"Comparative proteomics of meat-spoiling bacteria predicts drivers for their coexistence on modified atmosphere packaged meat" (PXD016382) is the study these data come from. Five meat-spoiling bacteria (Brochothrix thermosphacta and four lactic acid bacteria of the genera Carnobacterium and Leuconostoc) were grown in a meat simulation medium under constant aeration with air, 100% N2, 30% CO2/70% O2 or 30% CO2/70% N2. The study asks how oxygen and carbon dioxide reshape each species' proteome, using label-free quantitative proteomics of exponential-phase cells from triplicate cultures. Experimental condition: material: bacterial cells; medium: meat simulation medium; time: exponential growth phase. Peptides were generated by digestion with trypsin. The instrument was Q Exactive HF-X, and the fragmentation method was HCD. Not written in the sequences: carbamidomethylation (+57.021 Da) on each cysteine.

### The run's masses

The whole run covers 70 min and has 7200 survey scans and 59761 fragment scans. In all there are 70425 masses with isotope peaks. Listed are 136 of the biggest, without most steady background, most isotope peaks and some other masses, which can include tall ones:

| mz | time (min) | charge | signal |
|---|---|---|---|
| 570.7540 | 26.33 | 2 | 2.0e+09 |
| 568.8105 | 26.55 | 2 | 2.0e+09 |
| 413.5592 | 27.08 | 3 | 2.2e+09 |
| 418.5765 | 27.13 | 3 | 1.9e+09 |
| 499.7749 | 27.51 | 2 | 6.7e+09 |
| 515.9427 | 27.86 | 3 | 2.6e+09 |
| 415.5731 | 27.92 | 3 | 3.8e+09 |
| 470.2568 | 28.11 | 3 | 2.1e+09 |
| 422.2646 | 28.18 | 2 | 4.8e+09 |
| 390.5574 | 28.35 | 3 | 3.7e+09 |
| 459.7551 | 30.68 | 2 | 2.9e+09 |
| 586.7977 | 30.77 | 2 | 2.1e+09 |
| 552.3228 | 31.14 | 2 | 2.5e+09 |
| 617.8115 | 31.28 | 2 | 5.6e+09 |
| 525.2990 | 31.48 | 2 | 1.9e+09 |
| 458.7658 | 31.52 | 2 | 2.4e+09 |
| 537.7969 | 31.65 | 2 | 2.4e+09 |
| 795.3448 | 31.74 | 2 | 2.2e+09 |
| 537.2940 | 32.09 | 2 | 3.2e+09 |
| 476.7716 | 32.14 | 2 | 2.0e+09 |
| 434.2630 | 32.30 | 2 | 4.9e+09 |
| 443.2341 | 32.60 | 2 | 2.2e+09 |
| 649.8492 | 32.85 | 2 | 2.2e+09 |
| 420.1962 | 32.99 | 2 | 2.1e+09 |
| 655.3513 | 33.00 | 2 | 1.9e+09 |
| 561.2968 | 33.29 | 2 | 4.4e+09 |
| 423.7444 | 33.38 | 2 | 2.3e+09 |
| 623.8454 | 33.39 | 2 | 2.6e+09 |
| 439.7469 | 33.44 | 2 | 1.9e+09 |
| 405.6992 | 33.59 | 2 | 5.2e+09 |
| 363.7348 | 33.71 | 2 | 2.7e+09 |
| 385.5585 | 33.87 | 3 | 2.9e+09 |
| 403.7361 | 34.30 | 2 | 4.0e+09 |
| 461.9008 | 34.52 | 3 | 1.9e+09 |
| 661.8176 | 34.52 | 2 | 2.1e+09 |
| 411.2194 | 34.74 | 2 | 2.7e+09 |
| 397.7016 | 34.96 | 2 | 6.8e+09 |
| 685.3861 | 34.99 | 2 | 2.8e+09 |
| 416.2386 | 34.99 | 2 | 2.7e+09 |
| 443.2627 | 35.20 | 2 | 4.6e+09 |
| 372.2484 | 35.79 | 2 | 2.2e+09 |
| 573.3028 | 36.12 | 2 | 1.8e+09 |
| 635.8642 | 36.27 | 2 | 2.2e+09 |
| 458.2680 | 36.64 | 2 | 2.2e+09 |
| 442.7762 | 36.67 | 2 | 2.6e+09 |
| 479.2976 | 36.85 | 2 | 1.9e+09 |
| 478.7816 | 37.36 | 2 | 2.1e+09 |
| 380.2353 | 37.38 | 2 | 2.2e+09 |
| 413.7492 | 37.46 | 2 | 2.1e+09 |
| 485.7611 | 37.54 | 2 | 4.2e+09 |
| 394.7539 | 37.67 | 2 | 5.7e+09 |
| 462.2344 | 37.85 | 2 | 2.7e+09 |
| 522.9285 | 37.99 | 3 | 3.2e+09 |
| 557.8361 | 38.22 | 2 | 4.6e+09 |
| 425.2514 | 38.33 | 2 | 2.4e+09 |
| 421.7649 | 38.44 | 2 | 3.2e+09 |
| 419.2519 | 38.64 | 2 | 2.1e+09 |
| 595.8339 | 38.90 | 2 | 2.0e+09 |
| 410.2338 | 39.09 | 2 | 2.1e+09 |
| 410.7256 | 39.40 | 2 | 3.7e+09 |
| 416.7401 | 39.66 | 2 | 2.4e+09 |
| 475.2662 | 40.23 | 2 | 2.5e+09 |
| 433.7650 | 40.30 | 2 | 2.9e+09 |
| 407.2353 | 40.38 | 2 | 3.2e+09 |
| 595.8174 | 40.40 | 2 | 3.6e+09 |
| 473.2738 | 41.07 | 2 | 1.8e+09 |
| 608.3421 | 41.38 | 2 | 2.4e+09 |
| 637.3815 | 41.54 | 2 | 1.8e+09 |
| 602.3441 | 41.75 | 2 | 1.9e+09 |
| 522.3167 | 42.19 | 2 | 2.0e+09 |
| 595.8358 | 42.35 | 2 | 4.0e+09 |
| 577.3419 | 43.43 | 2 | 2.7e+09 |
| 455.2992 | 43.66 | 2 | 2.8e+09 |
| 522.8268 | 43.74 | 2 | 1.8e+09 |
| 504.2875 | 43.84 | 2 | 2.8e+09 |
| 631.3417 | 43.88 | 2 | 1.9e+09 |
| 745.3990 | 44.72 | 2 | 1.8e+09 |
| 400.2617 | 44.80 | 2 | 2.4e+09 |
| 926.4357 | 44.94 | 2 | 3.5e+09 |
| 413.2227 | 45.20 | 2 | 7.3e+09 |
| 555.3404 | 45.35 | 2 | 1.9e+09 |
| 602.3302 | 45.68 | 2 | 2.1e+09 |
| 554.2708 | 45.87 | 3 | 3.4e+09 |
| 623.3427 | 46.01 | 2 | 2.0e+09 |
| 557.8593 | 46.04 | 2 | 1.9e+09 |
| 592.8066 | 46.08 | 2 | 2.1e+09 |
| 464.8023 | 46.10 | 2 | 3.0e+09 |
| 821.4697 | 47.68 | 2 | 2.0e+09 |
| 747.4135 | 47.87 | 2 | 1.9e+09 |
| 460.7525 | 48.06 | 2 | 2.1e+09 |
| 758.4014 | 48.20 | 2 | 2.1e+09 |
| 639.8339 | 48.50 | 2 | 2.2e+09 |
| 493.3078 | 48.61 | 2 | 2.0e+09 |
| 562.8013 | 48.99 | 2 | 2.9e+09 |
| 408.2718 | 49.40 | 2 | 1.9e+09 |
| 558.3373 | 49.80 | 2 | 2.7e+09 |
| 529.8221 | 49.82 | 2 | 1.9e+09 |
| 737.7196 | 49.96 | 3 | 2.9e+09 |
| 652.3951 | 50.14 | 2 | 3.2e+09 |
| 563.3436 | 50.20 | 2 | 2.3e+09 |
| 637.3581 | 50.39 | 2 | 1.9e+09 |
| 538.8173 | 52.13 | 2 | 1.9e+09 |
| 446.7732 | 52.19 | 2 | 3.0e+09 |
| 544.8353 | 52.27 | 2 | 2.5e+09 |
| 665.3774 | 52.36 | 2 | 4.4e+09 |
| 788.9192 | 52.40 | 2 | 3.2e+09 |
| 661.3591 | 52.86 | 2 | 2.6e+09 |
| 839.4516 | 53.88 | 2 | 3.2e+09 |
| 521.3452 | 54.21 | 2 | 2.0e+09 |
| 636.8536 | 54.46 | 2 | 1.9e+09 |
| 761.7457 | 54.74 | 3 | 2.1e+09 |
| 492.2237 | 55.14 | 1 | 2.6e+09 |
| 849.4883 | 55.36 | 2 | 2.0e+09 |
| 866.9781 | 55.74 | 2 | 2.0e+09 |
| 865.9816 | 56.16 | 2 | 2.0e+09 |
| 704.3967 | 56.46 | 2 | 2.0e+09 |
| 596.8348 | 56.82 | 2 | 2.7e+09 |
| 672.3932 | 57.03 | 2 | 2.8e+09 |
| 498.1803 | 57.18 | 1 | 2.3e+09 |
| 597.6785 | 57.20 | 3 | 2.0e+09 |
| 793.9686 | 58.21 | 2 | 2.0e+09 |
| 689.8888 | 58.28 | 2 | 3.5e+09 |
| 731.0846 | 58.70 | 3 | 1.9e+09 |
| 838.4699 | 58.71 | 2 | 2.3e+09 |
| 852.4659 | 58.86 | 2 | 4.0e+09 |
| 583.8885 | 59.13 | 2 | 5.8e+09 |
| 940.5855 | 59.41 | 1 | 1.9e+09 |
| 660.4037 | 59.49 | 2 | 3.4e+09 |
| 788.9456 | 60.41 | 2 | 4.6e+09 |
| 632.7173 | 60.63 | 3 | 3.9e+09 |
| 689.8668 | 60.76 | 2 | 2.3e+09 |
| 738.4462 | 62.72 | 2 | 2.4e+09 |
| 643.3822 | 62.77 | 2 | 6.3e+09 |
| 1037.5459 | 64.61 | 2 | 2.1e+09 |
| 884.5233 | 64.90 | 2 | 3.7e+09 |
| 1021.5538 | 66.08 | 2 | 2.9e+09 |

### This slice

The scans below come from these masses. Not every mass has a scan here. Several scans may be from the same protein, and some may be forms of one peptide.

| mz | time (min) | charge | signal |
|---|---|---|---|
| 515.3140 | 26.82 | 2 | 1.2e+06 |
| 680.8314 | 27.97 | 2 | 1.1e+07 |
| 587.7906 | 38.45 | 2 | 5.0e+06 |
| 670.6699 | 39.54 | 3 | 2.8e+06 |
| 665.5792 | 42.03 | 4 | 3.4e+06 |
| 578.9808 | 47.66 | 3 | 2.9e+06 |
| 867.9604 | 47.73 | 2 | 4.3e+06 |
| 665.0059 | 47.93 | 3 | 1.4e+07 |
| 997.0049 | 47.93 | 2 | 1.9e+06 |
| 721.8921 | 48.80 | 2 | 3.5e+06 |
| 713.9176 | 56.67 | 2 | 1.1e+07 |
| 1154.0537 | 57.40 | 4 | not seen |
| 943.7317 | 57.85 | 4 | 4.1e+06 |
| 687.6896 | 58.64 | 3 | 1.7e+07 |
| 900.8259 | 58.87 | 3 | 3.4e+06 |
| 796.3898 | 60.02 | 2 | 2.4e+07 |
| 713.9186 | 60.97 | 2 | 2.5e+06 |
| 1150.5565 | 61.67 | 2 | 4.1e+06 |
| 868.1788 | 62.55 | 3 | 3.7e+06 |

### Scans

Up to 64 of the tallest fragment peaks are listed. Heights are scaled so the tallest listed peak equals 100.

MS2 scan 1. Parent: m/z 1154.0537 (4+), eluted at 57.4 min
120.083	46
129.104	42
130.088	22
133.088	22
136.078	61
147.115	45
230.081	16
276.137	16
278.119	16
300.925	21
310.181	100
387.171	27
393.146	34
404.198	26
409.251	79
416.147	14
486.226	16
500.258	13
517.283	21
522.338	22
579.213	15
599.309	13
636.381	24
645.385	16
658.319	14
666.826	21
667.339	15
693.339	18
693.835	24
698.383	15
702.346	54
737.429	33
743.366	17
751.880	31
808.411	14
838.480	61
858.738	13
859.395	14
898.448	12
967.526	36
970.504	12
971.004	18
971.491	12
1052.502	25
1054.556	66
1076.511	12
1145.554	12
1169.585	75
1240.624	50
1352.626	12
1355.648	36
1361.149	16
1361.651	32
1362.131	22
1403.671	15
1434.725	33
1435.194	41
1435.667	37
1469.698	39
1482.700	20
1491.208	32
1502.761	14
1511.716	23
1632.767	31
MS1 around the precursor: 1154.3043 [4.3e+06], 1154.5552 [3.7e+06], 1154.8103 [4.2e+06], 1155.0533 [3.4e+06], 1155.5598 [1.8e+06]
Interpretation: QFQLKPMNSEEAVLQM[+15.9949]NM[+15.9949]LGHDFFIYNDADSETTNIVYK
Match probability: 0.99
Protein: Ribosome hibernation promoting factor (raiA, A0A1D2KJE2)
Annotation:
y2 310.181
y3 409.251
y10 1169.585
y9 1054.556
y7 838.480
Y immonium 136.078
b12++ 702.346
y11 1240.624
F immonium 120.083
y1 147.115
y1-H2O 129.104
y13 1469.698
y24++ 1435.667
y12 1355.648
y8 967.526
int(YND) 393.146
y6 737.429
b25++ 1491.208
b23++ 13C 1361.651
b13++ 751.880
y14 1632.767
b3-NH3 387.171
b3 404.198
y5 636.381
b12-NH3++ 693.835
y23++ 1362.131
y4 522.338
y1-NH3 130.088
b4 517.283
b11++ 666.826
b25-NH3++ 1482.700
b12-H2O++ 693.339
b13-NH3++ 743.366
b2 276.137
b5 645.385
b23++ 1361.149
int(ND) 230.081
int(YN) 278.119
b12 1403.671
b11-NH3++ 658.319
b13 1502.761
int(NDAD) 416.147
b4-NH3 500.258
b22+++ 858.738
b23-NH3++ 1352.626
b8-NH3 970.504
b18++ 1076.511

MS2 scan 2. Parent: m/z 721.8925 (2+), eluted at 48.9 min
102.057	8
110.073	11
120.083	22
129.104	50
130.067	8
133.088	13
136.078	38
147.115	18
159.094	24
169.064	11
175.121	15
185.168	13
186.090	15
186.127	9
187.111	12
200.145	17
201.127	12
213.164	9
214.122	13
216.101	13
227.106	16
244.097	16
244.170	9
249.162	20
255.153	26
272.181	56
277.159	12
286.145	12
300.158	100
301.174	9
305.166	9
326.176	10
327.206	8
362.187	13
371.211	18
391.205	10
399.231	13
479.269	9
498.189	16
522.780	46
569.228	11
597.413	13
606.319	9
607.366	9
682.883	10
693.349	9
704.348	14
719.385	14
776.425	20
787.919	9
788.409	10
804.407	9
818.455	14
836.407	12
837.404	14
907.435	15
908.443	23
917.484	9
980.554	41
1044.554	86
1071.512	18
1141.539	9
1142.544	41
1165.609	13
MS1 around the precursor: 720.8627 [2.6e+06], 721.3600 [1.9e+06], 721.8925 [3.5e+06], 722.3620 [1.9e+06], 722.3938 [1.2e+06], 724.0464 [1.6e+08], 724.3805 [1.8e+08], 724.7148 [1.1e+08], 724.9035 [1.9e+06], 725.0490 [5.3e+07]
Interpretation: ADLVPEVSQIM[+15.9949]PK
Match probability: 0.99
Protein: GTPase HflX (hflX, A0A1D2L616)
Annotation:
b3 300.158
y9 1044.554
y1-H2O 129.104
y9++ 522.780
y9-CH4SO 980.554
y1 147.115
y7 818.455
y6 719.385
b4 399.231
b2-H2O 169.064
int(VPE) 326.176
y3 391.205
y2 244.170
y3-CH4SO 327.206
E immonium 102.057

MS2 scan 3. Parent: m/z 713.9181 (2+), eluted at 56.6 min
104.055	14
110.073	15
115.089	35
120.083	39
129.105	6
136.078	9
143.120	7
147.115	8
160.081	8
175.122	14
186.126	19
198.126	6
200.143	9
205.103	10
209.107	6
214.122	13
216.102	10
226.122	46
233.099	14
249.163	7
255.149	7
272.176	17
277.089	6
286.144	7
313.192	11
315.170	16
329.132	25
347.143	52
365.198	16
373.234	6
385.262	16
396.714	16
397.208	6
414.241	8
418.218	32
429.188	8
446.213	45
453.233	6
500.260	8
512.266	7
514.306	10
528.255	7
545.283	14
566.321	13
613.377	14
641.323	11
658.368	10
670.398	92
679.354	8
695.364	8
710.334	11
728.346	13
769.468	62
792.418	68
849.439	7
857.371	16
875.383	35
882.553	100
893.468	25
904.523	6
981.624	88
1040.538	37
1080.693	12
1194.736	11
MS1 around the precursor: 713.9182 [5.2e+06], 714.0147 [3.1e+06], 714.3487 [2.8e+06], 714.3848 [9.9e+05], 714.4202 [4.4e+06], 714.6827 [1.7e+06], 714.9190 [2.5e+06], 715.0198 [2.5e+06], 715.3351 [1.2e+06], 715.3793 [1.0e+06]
Interpretation: MTNVVLVGVELPR
Match probability: 0.99
Protein: GTPase HflX (hflX, A0A1D2L616)
Annotation:
y8 882.553
y6 670.398
y9 981.624
y7 769.468
b3 347.143
b4 446.213
a4 418.218
b3-H2O 329.132
int(NV-CO) 186.126
y2 272.176
y3 385.262
int(TNV) 315.170
M immonium 104.055
b5 545.283
y5 613.377
b2 233.099
y1 175.122
int(NV) 214.122
y10 1080.693
int(NVV) 313.192
y11 1194.736
int(TN) 216.102
y4 514.306
b6 658.368
a2 205.103
int(TNVV) 414.241
b4-NH3 429.188
int(GVE) 286.144
y2-NH3 255.149
b5-NH3 528.255
Likely also present: NLHFESM[+15.9949]PQFTPELFMR, 3+, precursor 714.01. Ions: b3 365.198, y3 453.233, b4 512.266, y4 566.321, y5 695.364, b6 728.346, y6 792.418, b7 875.383, y7 893.468, y8 1040.538

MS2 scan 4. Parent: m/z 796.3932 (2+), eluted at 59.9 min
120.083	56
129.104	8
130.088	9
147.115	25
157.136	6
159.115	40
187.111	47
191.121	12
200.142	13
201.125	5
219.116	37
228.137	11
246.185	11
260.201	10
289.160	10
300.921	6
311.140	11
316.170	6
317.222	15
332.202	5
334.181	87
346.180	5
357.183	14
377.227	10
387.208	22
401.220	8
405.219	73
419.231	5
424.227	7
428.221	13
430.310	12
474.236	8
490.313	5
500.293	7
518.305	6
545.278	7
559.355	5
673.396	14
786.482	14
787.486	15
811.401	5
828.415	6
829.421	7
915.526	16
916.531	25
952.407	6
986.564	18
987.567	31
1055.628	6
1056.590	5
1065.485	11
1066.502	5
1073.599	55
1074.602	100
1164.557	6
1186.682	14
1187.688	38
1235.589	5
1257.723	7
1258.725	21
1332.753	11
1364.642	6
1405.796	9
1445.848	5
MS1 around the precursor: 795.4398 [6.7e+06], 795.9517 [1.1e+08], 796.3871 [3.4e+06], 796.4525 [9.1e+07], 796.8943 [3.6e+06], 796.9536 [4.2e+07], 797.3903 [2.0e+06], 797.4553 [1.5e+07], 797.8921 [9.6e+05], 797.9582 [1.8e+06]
Interpretation: NLEAVLECEIMDR
Match probability: 0.90
Protein: GTPase HflX (hflX, A0A1D2L616)
Annotation:
b3 357.183
a2 200.142
b4 428.221
y8 1065.485
b2 228.137
y9 1164.557
y11 1364.642
y7 952.407
y10 1235.589
Likely also present: SVFAISAEINELAVK, 2+, precursor 795.95. Ions: y1 147.115, b2 187.111, y2 246.185, y3 317.222, b3 334.181, b4 405.219, y4 430.310, b5 518.305, y5 559.355, y6 673.396, y7 786.482, y8 915.526, y9 986.564, y10 1073.599, y11 1186.682, y12 1257.723

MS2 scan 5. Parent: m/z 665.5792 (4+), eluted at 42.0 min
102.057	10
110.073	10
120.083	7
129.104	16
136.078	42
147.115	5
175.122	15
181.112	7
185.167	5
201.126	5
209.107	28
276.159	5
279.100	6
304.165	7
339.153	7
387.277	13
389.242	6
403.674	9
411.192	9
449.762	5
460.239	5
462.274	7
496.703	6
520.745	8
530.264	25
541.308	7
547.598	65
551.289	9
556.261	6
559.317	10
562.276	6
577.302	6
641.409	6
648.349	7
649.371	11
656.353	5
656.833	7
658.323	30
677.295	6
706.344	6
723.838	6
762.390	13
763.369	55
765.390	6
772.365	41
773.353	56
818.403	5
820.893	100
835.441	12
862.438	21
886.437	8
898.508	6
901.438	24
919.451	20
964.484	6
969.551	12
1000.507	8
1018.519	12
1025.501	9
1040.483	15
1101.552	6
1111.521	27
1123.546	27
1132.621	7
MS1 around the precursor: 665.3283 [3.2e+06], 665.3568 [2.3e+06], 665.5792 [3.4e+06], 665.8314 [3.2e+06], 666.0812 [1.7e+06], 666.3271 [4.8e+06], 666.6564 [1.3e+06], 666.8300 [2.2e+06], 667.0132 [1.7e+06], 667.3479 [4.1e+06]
Interpretation: GSESVKTETVPPTDEHEADFDIVR via the M+1 peak
Match probability: 0.90
Protein: Ribosome hibernation promoting factor (raiA, A0A1D2KJE2)
Annotation:
y14++ 820.893
y14+++ 547.598
y13++ 772.365
b9-H2O 901.438
b9 919.451
y1 175.122
y3 387.277
b10 1018.519
y7 835.441
y5 649.371
H immonium 110.073
E immonium 102.057
int(PPTD) 411.192
b10-H2O 1000.507
F immonium 120.083
y12++ 723.838
b14-NH3++ 706.344
y8 964.484
y9 1101.552
int(PPTDEH) 677.295
b8 818.403

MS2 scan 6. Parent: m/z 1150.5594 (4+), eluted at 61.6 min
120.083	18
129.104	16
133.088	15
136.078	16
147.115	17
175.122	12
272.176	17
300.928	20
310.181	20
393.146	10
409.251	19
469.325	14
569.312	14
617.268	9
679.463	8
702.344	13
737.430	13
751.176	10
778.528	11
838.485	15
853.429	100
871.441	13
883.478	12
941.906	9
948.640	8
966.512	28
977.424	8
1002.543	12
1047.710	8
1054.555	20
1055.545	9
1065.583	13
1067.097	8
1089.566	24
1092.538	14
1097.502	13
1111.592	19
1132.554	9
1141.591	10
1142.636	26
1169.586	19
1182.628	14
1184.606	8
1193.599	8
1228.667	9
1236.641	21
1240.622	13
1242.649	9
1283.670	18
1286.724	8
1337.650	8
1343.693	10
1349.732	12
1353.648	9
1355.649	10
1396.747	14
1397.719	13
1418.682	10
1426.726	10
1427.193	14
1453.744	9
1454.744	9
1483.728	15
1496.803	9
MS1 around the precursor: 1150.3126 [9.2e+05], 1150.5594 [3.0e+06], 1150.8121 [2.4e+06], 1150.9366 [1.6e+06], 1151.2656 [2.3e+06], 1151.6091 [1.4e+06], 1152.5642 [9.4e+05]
Interpretation: QFQLKPMNSEEAVLQM[+15.9949]NMLGHDFFIYNDADSETTNIVYK via the M+2 peak
Match probability: 0.20
Next best: QFQLKPMNSEEAVLQMNM[+15.9949]LGHDFFIYNDADSETTNIVYK via the M+2 peak [0.20]; QFQLKPMNSEEAVLQM[+15.9949]N[+0.9840]MLGHDFFIYNDADSETTNIVYK via the M+1 peak [0.10]
Protein: Ribosome hibernation promoting factor (raiA, A0A1D2KJE2), if the peptide is right
Annotation, taking the likeliest candidate:
y2 310.181
y9 1054.555
y10 1169.586
y3 409.251
F immonium 120.083
y1 147.115
y1-H2O 129.104
Y immonium 136.078
y7 838.485
y11 1240.622
y6 737.430
b12++ 702.344
y12 1355.649
y12-H2O 1337.650

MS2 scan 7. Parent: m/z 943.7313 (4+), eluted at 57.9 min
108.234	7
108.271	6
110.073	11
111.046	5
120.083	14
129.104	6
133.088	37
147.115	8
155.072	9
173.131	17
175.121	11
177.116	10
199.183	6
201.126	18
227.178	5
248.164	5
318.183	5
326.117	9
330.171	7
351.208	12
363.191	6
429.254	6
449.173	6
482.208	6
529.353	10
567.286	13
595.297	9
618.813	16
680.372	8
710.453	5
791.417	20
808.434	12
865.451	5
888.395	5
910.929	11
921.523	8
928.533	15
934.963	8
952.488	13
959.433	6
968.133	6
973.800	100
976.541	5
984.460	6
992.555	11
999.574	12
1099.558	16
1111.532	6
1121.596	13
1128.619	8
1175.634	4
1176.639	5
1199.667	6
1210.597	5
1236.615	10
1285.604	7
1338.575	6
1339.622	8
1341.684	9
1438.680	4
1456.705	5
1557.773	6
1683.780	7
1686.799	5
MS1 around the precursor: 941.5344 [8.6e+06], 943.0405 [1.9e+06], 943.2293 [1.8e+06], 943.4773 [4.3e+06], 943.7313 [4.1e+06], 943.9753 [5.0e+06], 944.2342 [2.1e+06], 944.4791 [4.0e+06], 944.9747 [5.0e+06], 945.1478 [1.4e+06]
Interpretation: unidentified

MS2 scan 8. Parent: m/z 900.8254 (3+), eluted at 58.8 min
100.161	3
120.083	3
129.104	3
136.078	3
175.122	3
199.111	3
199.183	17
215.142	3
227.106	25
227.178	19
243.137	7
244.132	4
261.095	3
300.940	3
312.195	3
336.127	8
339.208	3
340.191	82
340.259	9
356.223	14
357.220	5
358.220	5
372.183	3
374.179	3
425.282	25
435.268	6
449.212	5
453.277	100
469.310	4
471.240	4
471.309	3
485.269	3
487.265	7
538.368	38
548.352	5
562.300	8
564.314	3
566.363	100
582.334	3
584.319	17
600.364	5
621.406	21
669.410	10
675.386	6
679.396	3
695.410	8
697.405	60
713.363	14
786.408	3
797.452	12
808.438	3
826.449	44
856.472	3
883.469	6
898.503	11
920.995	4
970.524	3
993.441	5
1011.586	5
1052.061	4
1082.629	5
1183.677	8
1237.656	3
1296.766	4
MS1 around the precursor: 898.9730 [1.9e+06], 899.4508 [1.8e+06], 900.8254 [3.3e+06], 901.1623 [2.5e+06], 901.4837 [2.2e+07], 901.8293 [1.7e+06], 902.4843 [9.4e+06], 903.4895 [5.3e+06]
Interpretation: IIELEYVEEGTQITAITPQHFIR
Match probability: 0.99
Protein: GTPase HflX (hflX, A0A1D2L616)
Annotation:
b2 227.178
a2 199.183
b3 356.223
y6 797.452
y7 898.503
y10 1183.677
y8 1011.586
y9 1082.629
y16++ 920.995
b4 469.310
y18++ 1052.061
y11 1296.766
y1 175.122
y17++ 970.524
Y immonium 136.078
y15++ 856.472
F immonium 120.083
y21++ 1237.656

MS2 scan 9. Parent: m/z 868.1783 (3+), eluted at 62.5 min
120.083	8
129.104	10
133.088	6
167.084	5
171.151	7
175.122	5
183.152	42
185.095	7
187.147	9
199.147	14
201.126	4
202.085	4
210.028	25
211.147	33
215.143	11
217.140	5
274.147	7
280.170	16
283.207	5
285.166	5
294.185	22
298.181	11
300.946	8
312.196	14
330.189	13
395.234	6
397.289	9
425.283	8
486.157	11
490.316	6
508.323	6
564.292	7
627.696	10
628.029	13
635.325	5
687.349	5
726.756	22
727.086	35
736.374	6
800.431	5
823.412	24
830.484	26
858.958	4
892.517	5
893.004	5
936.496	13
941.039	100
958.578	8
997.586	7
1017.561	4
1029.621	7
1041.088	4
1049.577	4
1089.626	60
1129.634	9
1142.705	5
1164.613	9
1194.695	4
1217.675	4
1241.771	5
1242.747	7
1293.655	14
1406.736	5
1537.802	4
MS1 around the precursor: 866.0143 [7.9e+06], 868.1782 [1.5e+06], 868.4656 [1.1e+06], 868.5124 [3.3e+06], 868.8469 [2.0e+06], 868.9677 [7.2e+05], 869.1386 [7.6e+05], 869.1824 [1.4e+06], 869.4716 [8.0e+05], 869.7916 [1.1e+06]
Interpretation: ITPLPSLPPCWVVLAKPAISVSTR
Match probability: 0.99
Protein: 4-diphosphocytidyl-2-C-methyl-D-erythritol kinase (ispE, A0A1D2KTG8)
Annotation:
y17++ 941.039
y20++ 1089.626
y8 830.484
b3-H2O 294.185
int(LPS-H2O) 280.170
b3 312.196
int(LPS) 298.181
b2 215.143
a2 187.147
a4 397.289
b4 425.283
y9 958.578
y18++ 997.586
y10 1029.621
int(PLPS) 395.234
int(PLPSL) 508.323
y12 1241.771
y16++ 892.517
y1 175.122
y11 1142.705
y22++ 1194.695
y19++ 1041.088
Likely also present: VVMIEDLISTAGSCLK, 2+, precursor 868.46. Ions: b2 199.147, b3 330.189, y5 564.292, y6 635.325, b6 687.349, y7 736.374, b7 800.431, y8 823.412, y9 936.496, y10 1049.577, y11 1164.613, y12 1293.655, y13 1406.736

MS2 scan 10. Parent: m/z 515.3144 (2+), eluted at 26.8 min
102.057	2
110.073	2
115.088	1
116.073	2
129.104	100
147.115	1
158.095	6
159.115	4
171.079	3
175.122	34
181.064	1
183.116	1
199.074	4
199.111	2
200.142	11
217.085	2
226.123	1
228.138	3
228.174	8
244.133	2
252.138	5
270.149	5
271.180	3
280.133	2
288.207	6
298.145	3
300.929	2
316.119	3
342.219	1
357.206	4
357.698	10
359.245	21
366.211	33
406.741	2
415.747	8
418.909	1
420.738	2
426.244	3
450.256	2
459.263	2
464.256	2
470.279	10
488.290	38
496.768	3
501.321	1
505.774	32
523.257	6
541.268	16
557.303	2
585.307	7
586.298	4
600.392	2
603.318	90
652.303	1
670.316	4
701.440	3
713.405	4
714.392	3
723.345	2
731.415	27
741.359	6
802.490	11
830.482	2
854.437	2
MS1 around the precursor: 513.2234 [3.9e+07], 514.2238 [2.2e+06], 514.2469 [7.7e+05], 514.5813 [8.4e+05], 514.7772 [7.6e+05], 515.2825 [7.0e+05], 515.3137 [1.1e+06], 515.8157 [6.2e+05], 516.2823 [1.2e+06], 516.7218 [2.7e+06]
Interpretation: NITTVTRPK
Match probability: 0.75
Next best: KAVKQAEQK [0.05]
The fragments do not clearly separate these candidates.
Protein: Efflux transporter drug-export protein (lmrB, A0A2X0S0N6), if the peptide is right
Annotation, taking the likeliest candidate:
y1-H2O 129.104
a2 200.142
y7 802.490
y6 701.440
b2 228.138
y5 600.392
y6-H2O++ 342.219
y4 501.321
y1 147.115

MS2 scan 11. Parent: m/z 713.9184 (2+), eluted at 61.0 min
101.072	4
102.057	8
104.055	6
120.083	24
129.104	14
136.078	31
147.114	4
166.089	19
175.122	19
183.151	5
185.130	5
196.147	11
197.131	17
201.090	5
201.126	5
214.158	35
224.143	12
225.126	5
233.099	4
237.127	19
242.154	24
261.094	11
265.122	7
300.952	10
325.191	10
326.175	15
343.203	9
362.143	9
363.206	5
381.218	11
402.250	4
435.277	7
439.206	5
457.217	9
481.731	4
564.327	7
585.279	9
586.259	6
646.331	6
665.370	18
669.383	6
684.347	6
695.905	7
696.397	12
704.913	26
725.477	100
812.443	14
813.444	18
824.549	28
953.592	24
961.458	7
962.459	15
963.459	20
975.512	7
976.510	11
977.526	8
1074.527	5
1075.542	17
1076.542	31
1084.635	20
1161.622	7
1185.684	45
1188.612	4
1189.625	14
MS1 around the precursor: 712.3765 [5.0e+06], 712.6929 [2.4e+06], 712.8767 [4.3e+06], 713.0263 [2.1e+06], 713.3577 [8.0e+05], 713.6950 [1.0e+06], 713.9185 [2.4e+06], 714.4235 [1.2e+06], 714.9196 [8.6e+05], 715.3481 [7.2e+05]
Interpretation: QLTMEVPILNLR
Match probability: 0.99
Protein: Efflux transporter drug-export protein (lmrB, A0A2X0S0N6)
Annotation:
y6 725.477
y10 1185.684
a2 214.158
y7 824.549
p-H2O++ 704.913
b2 242.154
y8 953.592
y9 1084.635
y1 175.122
int(VP) 197.131
b3-NH3 326.175
b2-H2O 224.143
int(ME) 261.094
b3-H2O 325.191
b3 343.203
int(TME) 362.143
b4-NH3 457.217
b5-H2O 585.279
E immonium 102.057
b5-NH3 586.259
M immonium 104.055
b6-H2O 684.347
b2-NH3 225.126
a1 101.072
y3 402.250
int(TM) 233.099
Likely also present: LKESGMISDAEYFTEFLR, 3+, precursor 712.69. Ions: y3 435.277, b6 646.331, y5 665.370, y6 812.443, y7 975.512

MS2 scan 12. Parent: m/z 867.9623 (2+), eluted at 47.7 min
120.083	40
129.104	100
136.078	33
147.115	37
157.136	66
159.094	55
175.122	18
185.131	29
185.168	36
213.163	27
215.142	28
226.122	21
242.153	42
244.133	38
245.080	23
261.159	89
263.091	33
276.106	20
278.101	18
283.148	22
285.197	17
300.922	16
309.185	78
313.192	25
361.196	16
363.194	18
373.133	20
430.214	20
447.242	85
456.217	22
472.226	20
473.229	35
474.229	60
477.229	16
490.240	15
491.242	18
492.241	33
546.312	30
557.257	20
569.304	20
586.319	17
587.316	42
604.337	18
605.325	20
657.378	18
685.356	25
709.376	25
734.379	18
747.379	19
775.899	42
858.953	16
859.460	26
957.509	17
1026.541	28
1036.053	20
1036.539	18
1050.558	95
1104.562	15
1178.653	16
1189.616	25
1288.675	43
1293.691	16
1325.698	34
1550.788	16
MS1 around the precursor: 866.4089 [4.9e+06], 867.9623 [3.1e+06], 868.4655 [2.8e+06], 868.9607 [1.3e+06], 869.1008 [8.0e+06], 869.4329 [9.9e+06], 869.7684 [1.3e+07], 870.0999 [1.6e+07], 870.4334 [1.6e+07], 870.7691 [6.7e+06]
Interpretation: AIGAEDKPMIYVWNK
Match probability: 0.99
Protein: GTPase HflX (hflX, A0A1D2L616)
Annotation:
y1-H2O 129.104
y8 1050.558
y2 261.159
y3 447.242
a2 157.136
W immonium 159.094
b12 1288.675
y13++ 775.899
b3 242.153
y2-NH3 244.133
y1 147.115
Y immonium 136.078
y4 546.312
b2 185.131
b10 1026.541
p-H2O++ 13C 859.460
b4 313.192
y5 709.376
b7 685.356
b11 1189.616
int(ED) 245.080
int(DKPM) 472.226
y3-NH3 430.214
y12++ 747.379
a4 285.197
y9 1178.653
y13 1550.788
y10 1293.691
p-H2O++ 858.953

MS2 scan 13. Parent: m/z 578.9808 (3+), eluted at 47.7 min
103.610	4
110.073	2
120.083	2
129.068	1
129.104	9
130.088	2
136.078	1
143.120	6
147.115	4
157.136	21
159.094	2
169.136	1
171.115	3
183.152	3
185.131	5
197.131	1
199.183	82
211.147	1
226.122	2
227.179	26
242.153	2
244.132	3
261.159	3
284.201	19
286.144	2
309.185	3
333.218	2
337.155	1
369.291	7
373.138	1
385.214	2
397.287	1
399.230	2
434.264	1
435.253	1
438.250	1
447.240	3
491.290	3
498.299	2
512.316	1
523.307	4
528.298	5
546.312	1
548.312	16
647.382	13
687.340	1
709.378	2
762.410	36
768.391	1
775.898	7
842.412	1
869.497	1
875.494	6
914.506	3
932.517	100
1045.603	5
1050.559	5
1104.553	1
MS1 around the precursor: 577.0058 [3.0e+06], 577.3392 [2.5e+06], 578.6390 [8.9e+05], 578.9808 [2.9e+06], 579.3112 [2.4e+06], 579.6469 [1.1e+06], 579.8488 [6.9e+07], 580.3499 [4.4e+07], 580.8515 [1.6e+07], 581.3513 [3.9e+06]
Same neutral mass as scan 12, at another charge and at about the same time. Recurring here: that scan's b3, y1, y2, y3, y4, y5, y8 and y13++.
Interpretation: AIGAEDKPMIYVWNK
Match probability: 0.90
Protein: GTPase HflX (hflX, A0A1D2L616)
Annotation:
a2 157.136
y1-H2O 129.104
y13++ 775.898
y8 1050.559
y4-H2O 528.298
b2 185.131
y1 147.115
y3 447.240
y2 261.159
y2-NH3 244.132
W immonium 159.094
y5 709.378
y1-NH3 130.088
b3 242.153
y4 546.312
Y immonium 136.078
Likely also present: LIGIDVGGTSVK, 2+, precursor 579.85. Ions: b2 227.179, b3 284.201, y3 333.218, b4 397.287, y4 434.264, y5 491.290, b5 512.316, y6 548.312, y7 647.382, y8 762.410, y9 875.494, y10 932.517, y11 1045.603

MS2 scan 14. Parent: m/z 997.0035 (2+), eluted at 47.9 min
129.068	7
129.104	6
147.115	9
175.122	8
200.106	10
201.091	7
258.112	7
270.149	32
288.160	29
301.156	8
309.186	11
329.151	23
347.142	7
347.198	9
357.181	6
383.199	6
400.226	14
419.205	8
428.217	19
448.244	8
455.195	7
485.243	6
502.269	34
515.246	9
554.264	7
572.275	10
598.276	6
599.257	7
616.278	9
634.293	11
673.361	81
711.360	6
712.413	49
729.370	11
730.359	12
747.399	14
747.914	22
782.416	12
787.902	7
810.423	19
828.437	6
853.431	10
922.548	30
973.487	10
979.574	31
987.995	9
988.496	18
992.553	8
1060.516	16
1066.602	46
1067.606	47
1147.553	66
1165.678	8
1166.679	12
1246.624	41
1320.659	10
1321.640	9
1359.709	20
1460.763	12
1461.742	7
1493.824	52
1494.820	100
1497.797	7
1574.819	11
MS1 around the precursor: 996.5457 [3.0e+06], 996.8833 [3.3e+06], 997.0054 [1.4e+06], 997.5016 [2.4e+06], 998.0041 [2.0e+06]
Interpretation: SSIMNTLVSSYHPQTAEK
Match probability: 0.99
Protein: GTPase HflX (hflX, A0A1D2L616)
Annotation:
y6 673.361
y10 1147.553
y11 1246.624
b3-H2O 270.149
b3 288.160
y12 1359.709
y7 810.423
p-NH3++ 988.496
y9 1060.516
b7-NH3 730.359
y13 1460.763
b7-H2O 729.370
b6 634.293
y8 973.487
y15++ 853.431
b6-H2O 616.278
y3 347.198
p-H2O++ 987.995
y1 147.115
b4 419.205
int(QTA) 301.156
y4 448.244
y14++ 787.902
int(MNT) 347.142
b8-H2O 828.437
y1-H2O 129.104

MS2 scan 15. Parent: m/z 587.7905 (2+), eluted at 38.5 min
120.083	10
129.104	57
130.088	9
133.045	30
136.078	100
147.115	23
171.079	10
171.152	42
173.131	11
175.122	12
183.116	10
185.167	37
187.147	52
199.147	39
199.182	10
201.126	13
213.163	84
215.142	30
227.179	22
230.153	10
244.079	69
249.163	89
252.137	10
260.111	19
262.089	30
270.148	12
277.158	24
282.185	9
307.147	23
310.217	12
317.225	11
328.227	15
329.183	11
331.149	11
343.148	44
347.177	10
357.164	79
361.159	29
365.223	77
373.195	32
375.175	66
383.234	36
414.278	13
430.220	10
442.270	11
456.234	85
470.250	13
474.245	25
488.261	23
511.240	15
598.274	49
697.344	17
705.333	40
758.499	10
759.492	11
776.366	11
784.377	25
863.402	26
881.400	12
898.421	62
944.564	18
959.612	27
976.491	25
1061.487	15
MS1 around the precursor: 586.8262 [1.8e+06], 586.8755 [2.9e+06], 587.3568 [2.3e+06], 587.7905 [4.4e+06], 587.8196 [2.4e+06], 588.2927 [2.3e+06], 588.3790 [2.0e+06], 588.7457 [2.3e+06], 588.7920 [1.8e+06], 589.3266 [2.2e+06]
Interpretation: LYNSVSGFCK
Match probability: 0.99
Protein: 4-diphosphocytidyl-2-C-methyl-D-erythritol kinase (ispE, A0A1D2KTG8)
Annotation:
Y immonium 136.078
a2 249.163
y8 898.421
y1-H2O 129.104
y5 598.274
b3-H2O 373.195
C(cam) immonium 133.045
y7 784.377
b2 277.158
y1 147.115
y2 307.147
y6 697.344
y4 511.240
y9 1061.487
y8-NH3 881.400
F immonium 120.083
y1-NH3 130.088
Likely also present: VVISAPASGDMK, 2+, precursor 587.82. Ions: b2 199.147, y7 705.333, y8 776.366, y9 863.402, y10 976.491

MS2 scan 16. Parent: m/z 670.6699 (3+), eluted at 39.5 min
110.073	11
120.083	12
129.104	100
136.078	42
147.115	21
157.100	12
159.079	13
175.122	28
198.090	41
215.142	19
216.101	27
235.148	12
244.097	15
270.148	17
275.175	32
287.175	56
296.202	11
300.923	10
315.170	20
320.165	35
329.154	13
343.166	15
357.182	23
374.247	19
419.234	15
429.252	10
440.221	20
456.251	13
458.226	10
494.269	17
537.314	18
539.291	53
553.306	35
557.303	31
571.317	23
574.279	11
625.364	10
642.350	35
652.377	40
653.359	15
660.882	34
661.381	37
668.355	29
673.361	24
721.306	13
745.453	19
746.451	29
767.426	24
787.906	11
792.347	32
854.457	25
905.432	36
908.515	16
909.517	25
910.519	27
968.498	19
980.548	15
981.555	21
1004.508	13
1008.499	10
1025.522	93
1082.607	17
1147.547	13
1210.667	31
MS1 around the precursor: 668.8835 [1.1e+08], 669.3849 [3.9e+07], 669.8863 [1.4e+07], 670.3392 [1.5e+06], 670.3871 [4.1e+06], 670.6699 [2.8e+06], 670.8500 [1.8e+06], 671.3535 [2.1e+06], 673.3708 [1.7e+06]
Interpretation: SSIM[+15.9949]NTLVSSYHPQTAEK via the M+1 peak
Match probability: 0.60
Protein: GTPase HflX (hflX, A0A1D2L616), if the peptide is right
Annotation:
y1-H2O 129.104
Y immonium 136.078
y6 673.361
y1 147.115
b3-H2O 270.148
y10 1147.547
y10++ 574.279
y14++ 787.906
H immonium 110.073

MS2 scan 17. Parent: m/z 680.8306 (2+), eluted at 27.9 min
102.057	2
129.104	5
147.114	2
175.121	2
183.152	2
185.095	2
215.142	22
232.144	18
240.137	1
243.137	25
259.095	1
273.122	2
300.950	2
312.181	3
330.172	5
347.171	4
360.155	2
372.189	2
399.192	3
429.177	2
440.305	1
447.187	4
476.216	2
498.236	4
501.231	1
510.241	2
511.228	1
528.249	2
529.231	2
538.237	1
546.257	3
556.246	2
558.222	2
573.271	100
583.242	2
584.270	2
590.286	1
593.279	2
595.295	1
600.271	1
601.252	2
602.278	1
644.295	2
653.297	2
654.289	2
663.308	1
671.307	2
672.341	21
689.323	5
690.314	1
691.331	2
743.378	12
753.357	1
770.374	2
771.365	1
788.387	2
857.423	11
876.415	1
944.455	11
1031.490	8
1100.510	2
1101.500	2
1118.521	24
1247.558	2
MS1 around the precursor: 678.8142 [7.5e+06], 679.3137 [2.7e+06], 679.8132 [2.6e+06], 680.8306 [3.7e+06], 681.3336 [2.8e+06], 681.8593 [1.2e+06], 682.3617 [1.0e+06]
Interpretation: LESSSNAVPEDGR
Match probability: 0.99
Protein: 4-diphosphocytidyl-2-C-methyl-D-erythritol kinase (ispE, A0A1D2KTG8)
Annotation:
y5 573.271
b2 243.137
y11 1118.521
a2 215.142
y6 672.341
y2 232.144
y7 743.378
y9 944.455
y8 857.423
y10 1031.490
b3 330.172
b7 689.323
y3 347.171
b4-H2O 399.192
E immonium 102.057
y1 175.121
y5-NH3 556.246
b8 788.387
b7-H2O 671.307
b6-NH3 601.252
int(SNA) 273.122
b8-H2O 770.374
int(SSNA) 360.155
y11-NH3 1101.500
y7++ 372.189
y4 476.216
y11-H2O 1100.510
y12 1247.558
b6-H2O 600.271
b8-NH3 771.365

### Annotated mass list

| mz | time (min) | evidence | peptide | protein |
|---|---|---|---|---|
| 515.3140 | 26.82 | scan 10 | NITTVTRPK (uncertain) | lmrB, if the peptide is right |
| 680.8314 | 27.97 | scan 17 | LESSSNAVPEDGR | ispE |
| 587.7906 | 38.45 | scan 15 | LYNSVSGFCK | ispE |
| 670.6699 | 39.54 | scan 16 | SSIM[+15.9949]NTLVSSYHPQTAEK via the M+1 peak (uncertain) | hflX, if the peptide is right |
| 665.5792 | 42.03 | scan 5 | GSESVKTETVPPTDEHEADFDIVR via the M+1 peak | raiA |
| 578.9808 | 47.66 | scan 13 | AIGAEDKPMIYVWNK | hflX |
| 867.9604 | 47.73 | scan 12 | AIGAEDKPMIYVWNK | hflX |
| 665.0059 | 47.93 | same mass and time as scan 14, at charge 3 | SSIMNTLVSSYHPQTAEK | hflX |
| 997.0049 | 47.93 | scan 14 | SSIMNTLVSSYHPQTAEK | hflX |
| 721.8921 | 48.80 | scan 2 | ADLVPEVSQIM[+15.9949]PK | hflX |
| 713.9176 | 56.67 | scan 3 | MTNVVLVGVELPR | hflX |
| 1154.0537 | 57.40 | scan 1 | QFQLKPMNSEEAVLQM[+15.9949]NM[+15.9949]LGHDFFIYNDADSETTNIVYK | raiA |
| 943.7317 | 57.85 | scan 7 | not assigned | - |
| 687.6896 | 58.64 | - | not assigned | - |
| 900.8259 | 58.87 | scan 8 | IIELEYVEEGTQITAITPQHFIR | hflX |
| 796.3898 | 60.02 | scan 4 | NLEAVLECEIMDR | hflX |
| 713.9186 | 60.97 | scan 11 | QLTMEVPILNLR | lmrB |
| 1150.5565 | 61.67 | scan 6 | QFQLKPMNSEEAVLQM[+15.9949]NMLGHDFFIYNDADSETTNIVYK via the M+2 peak (only a guess) | raiA, if the peptide is right |
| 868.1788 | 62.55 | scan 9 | ITPLPSLPPCWVVLAKPAISVSTR | ispE |

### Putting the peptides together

- Scans 1 and 5: 2 peptides of Ribosome hibernation promoting factor (raiA, A0A1D2KJE2). These scans cover residues 103-126 and 129-167 of its 179 residues. Scan 6 may belong here too.
- Scans 2, 3, 4, 8, 12, 13 and 14: 6 peptides of GTPase HflX (hflX, A0A1D2L616). These scans cover residues 1-13, 85-97, 208-225, 309-336 and 388-410 of its 418 residues. Scan 16 may belong here too.
- Scans 9, 15 and 17: 3 peptides of 4-diphosphocytidyl-2-C-methyl-D-erythritol kinase (ispE, A0A1D2KTG8). These scans cover residues 53-65, 155-178 and 265-274 of its 287 residues.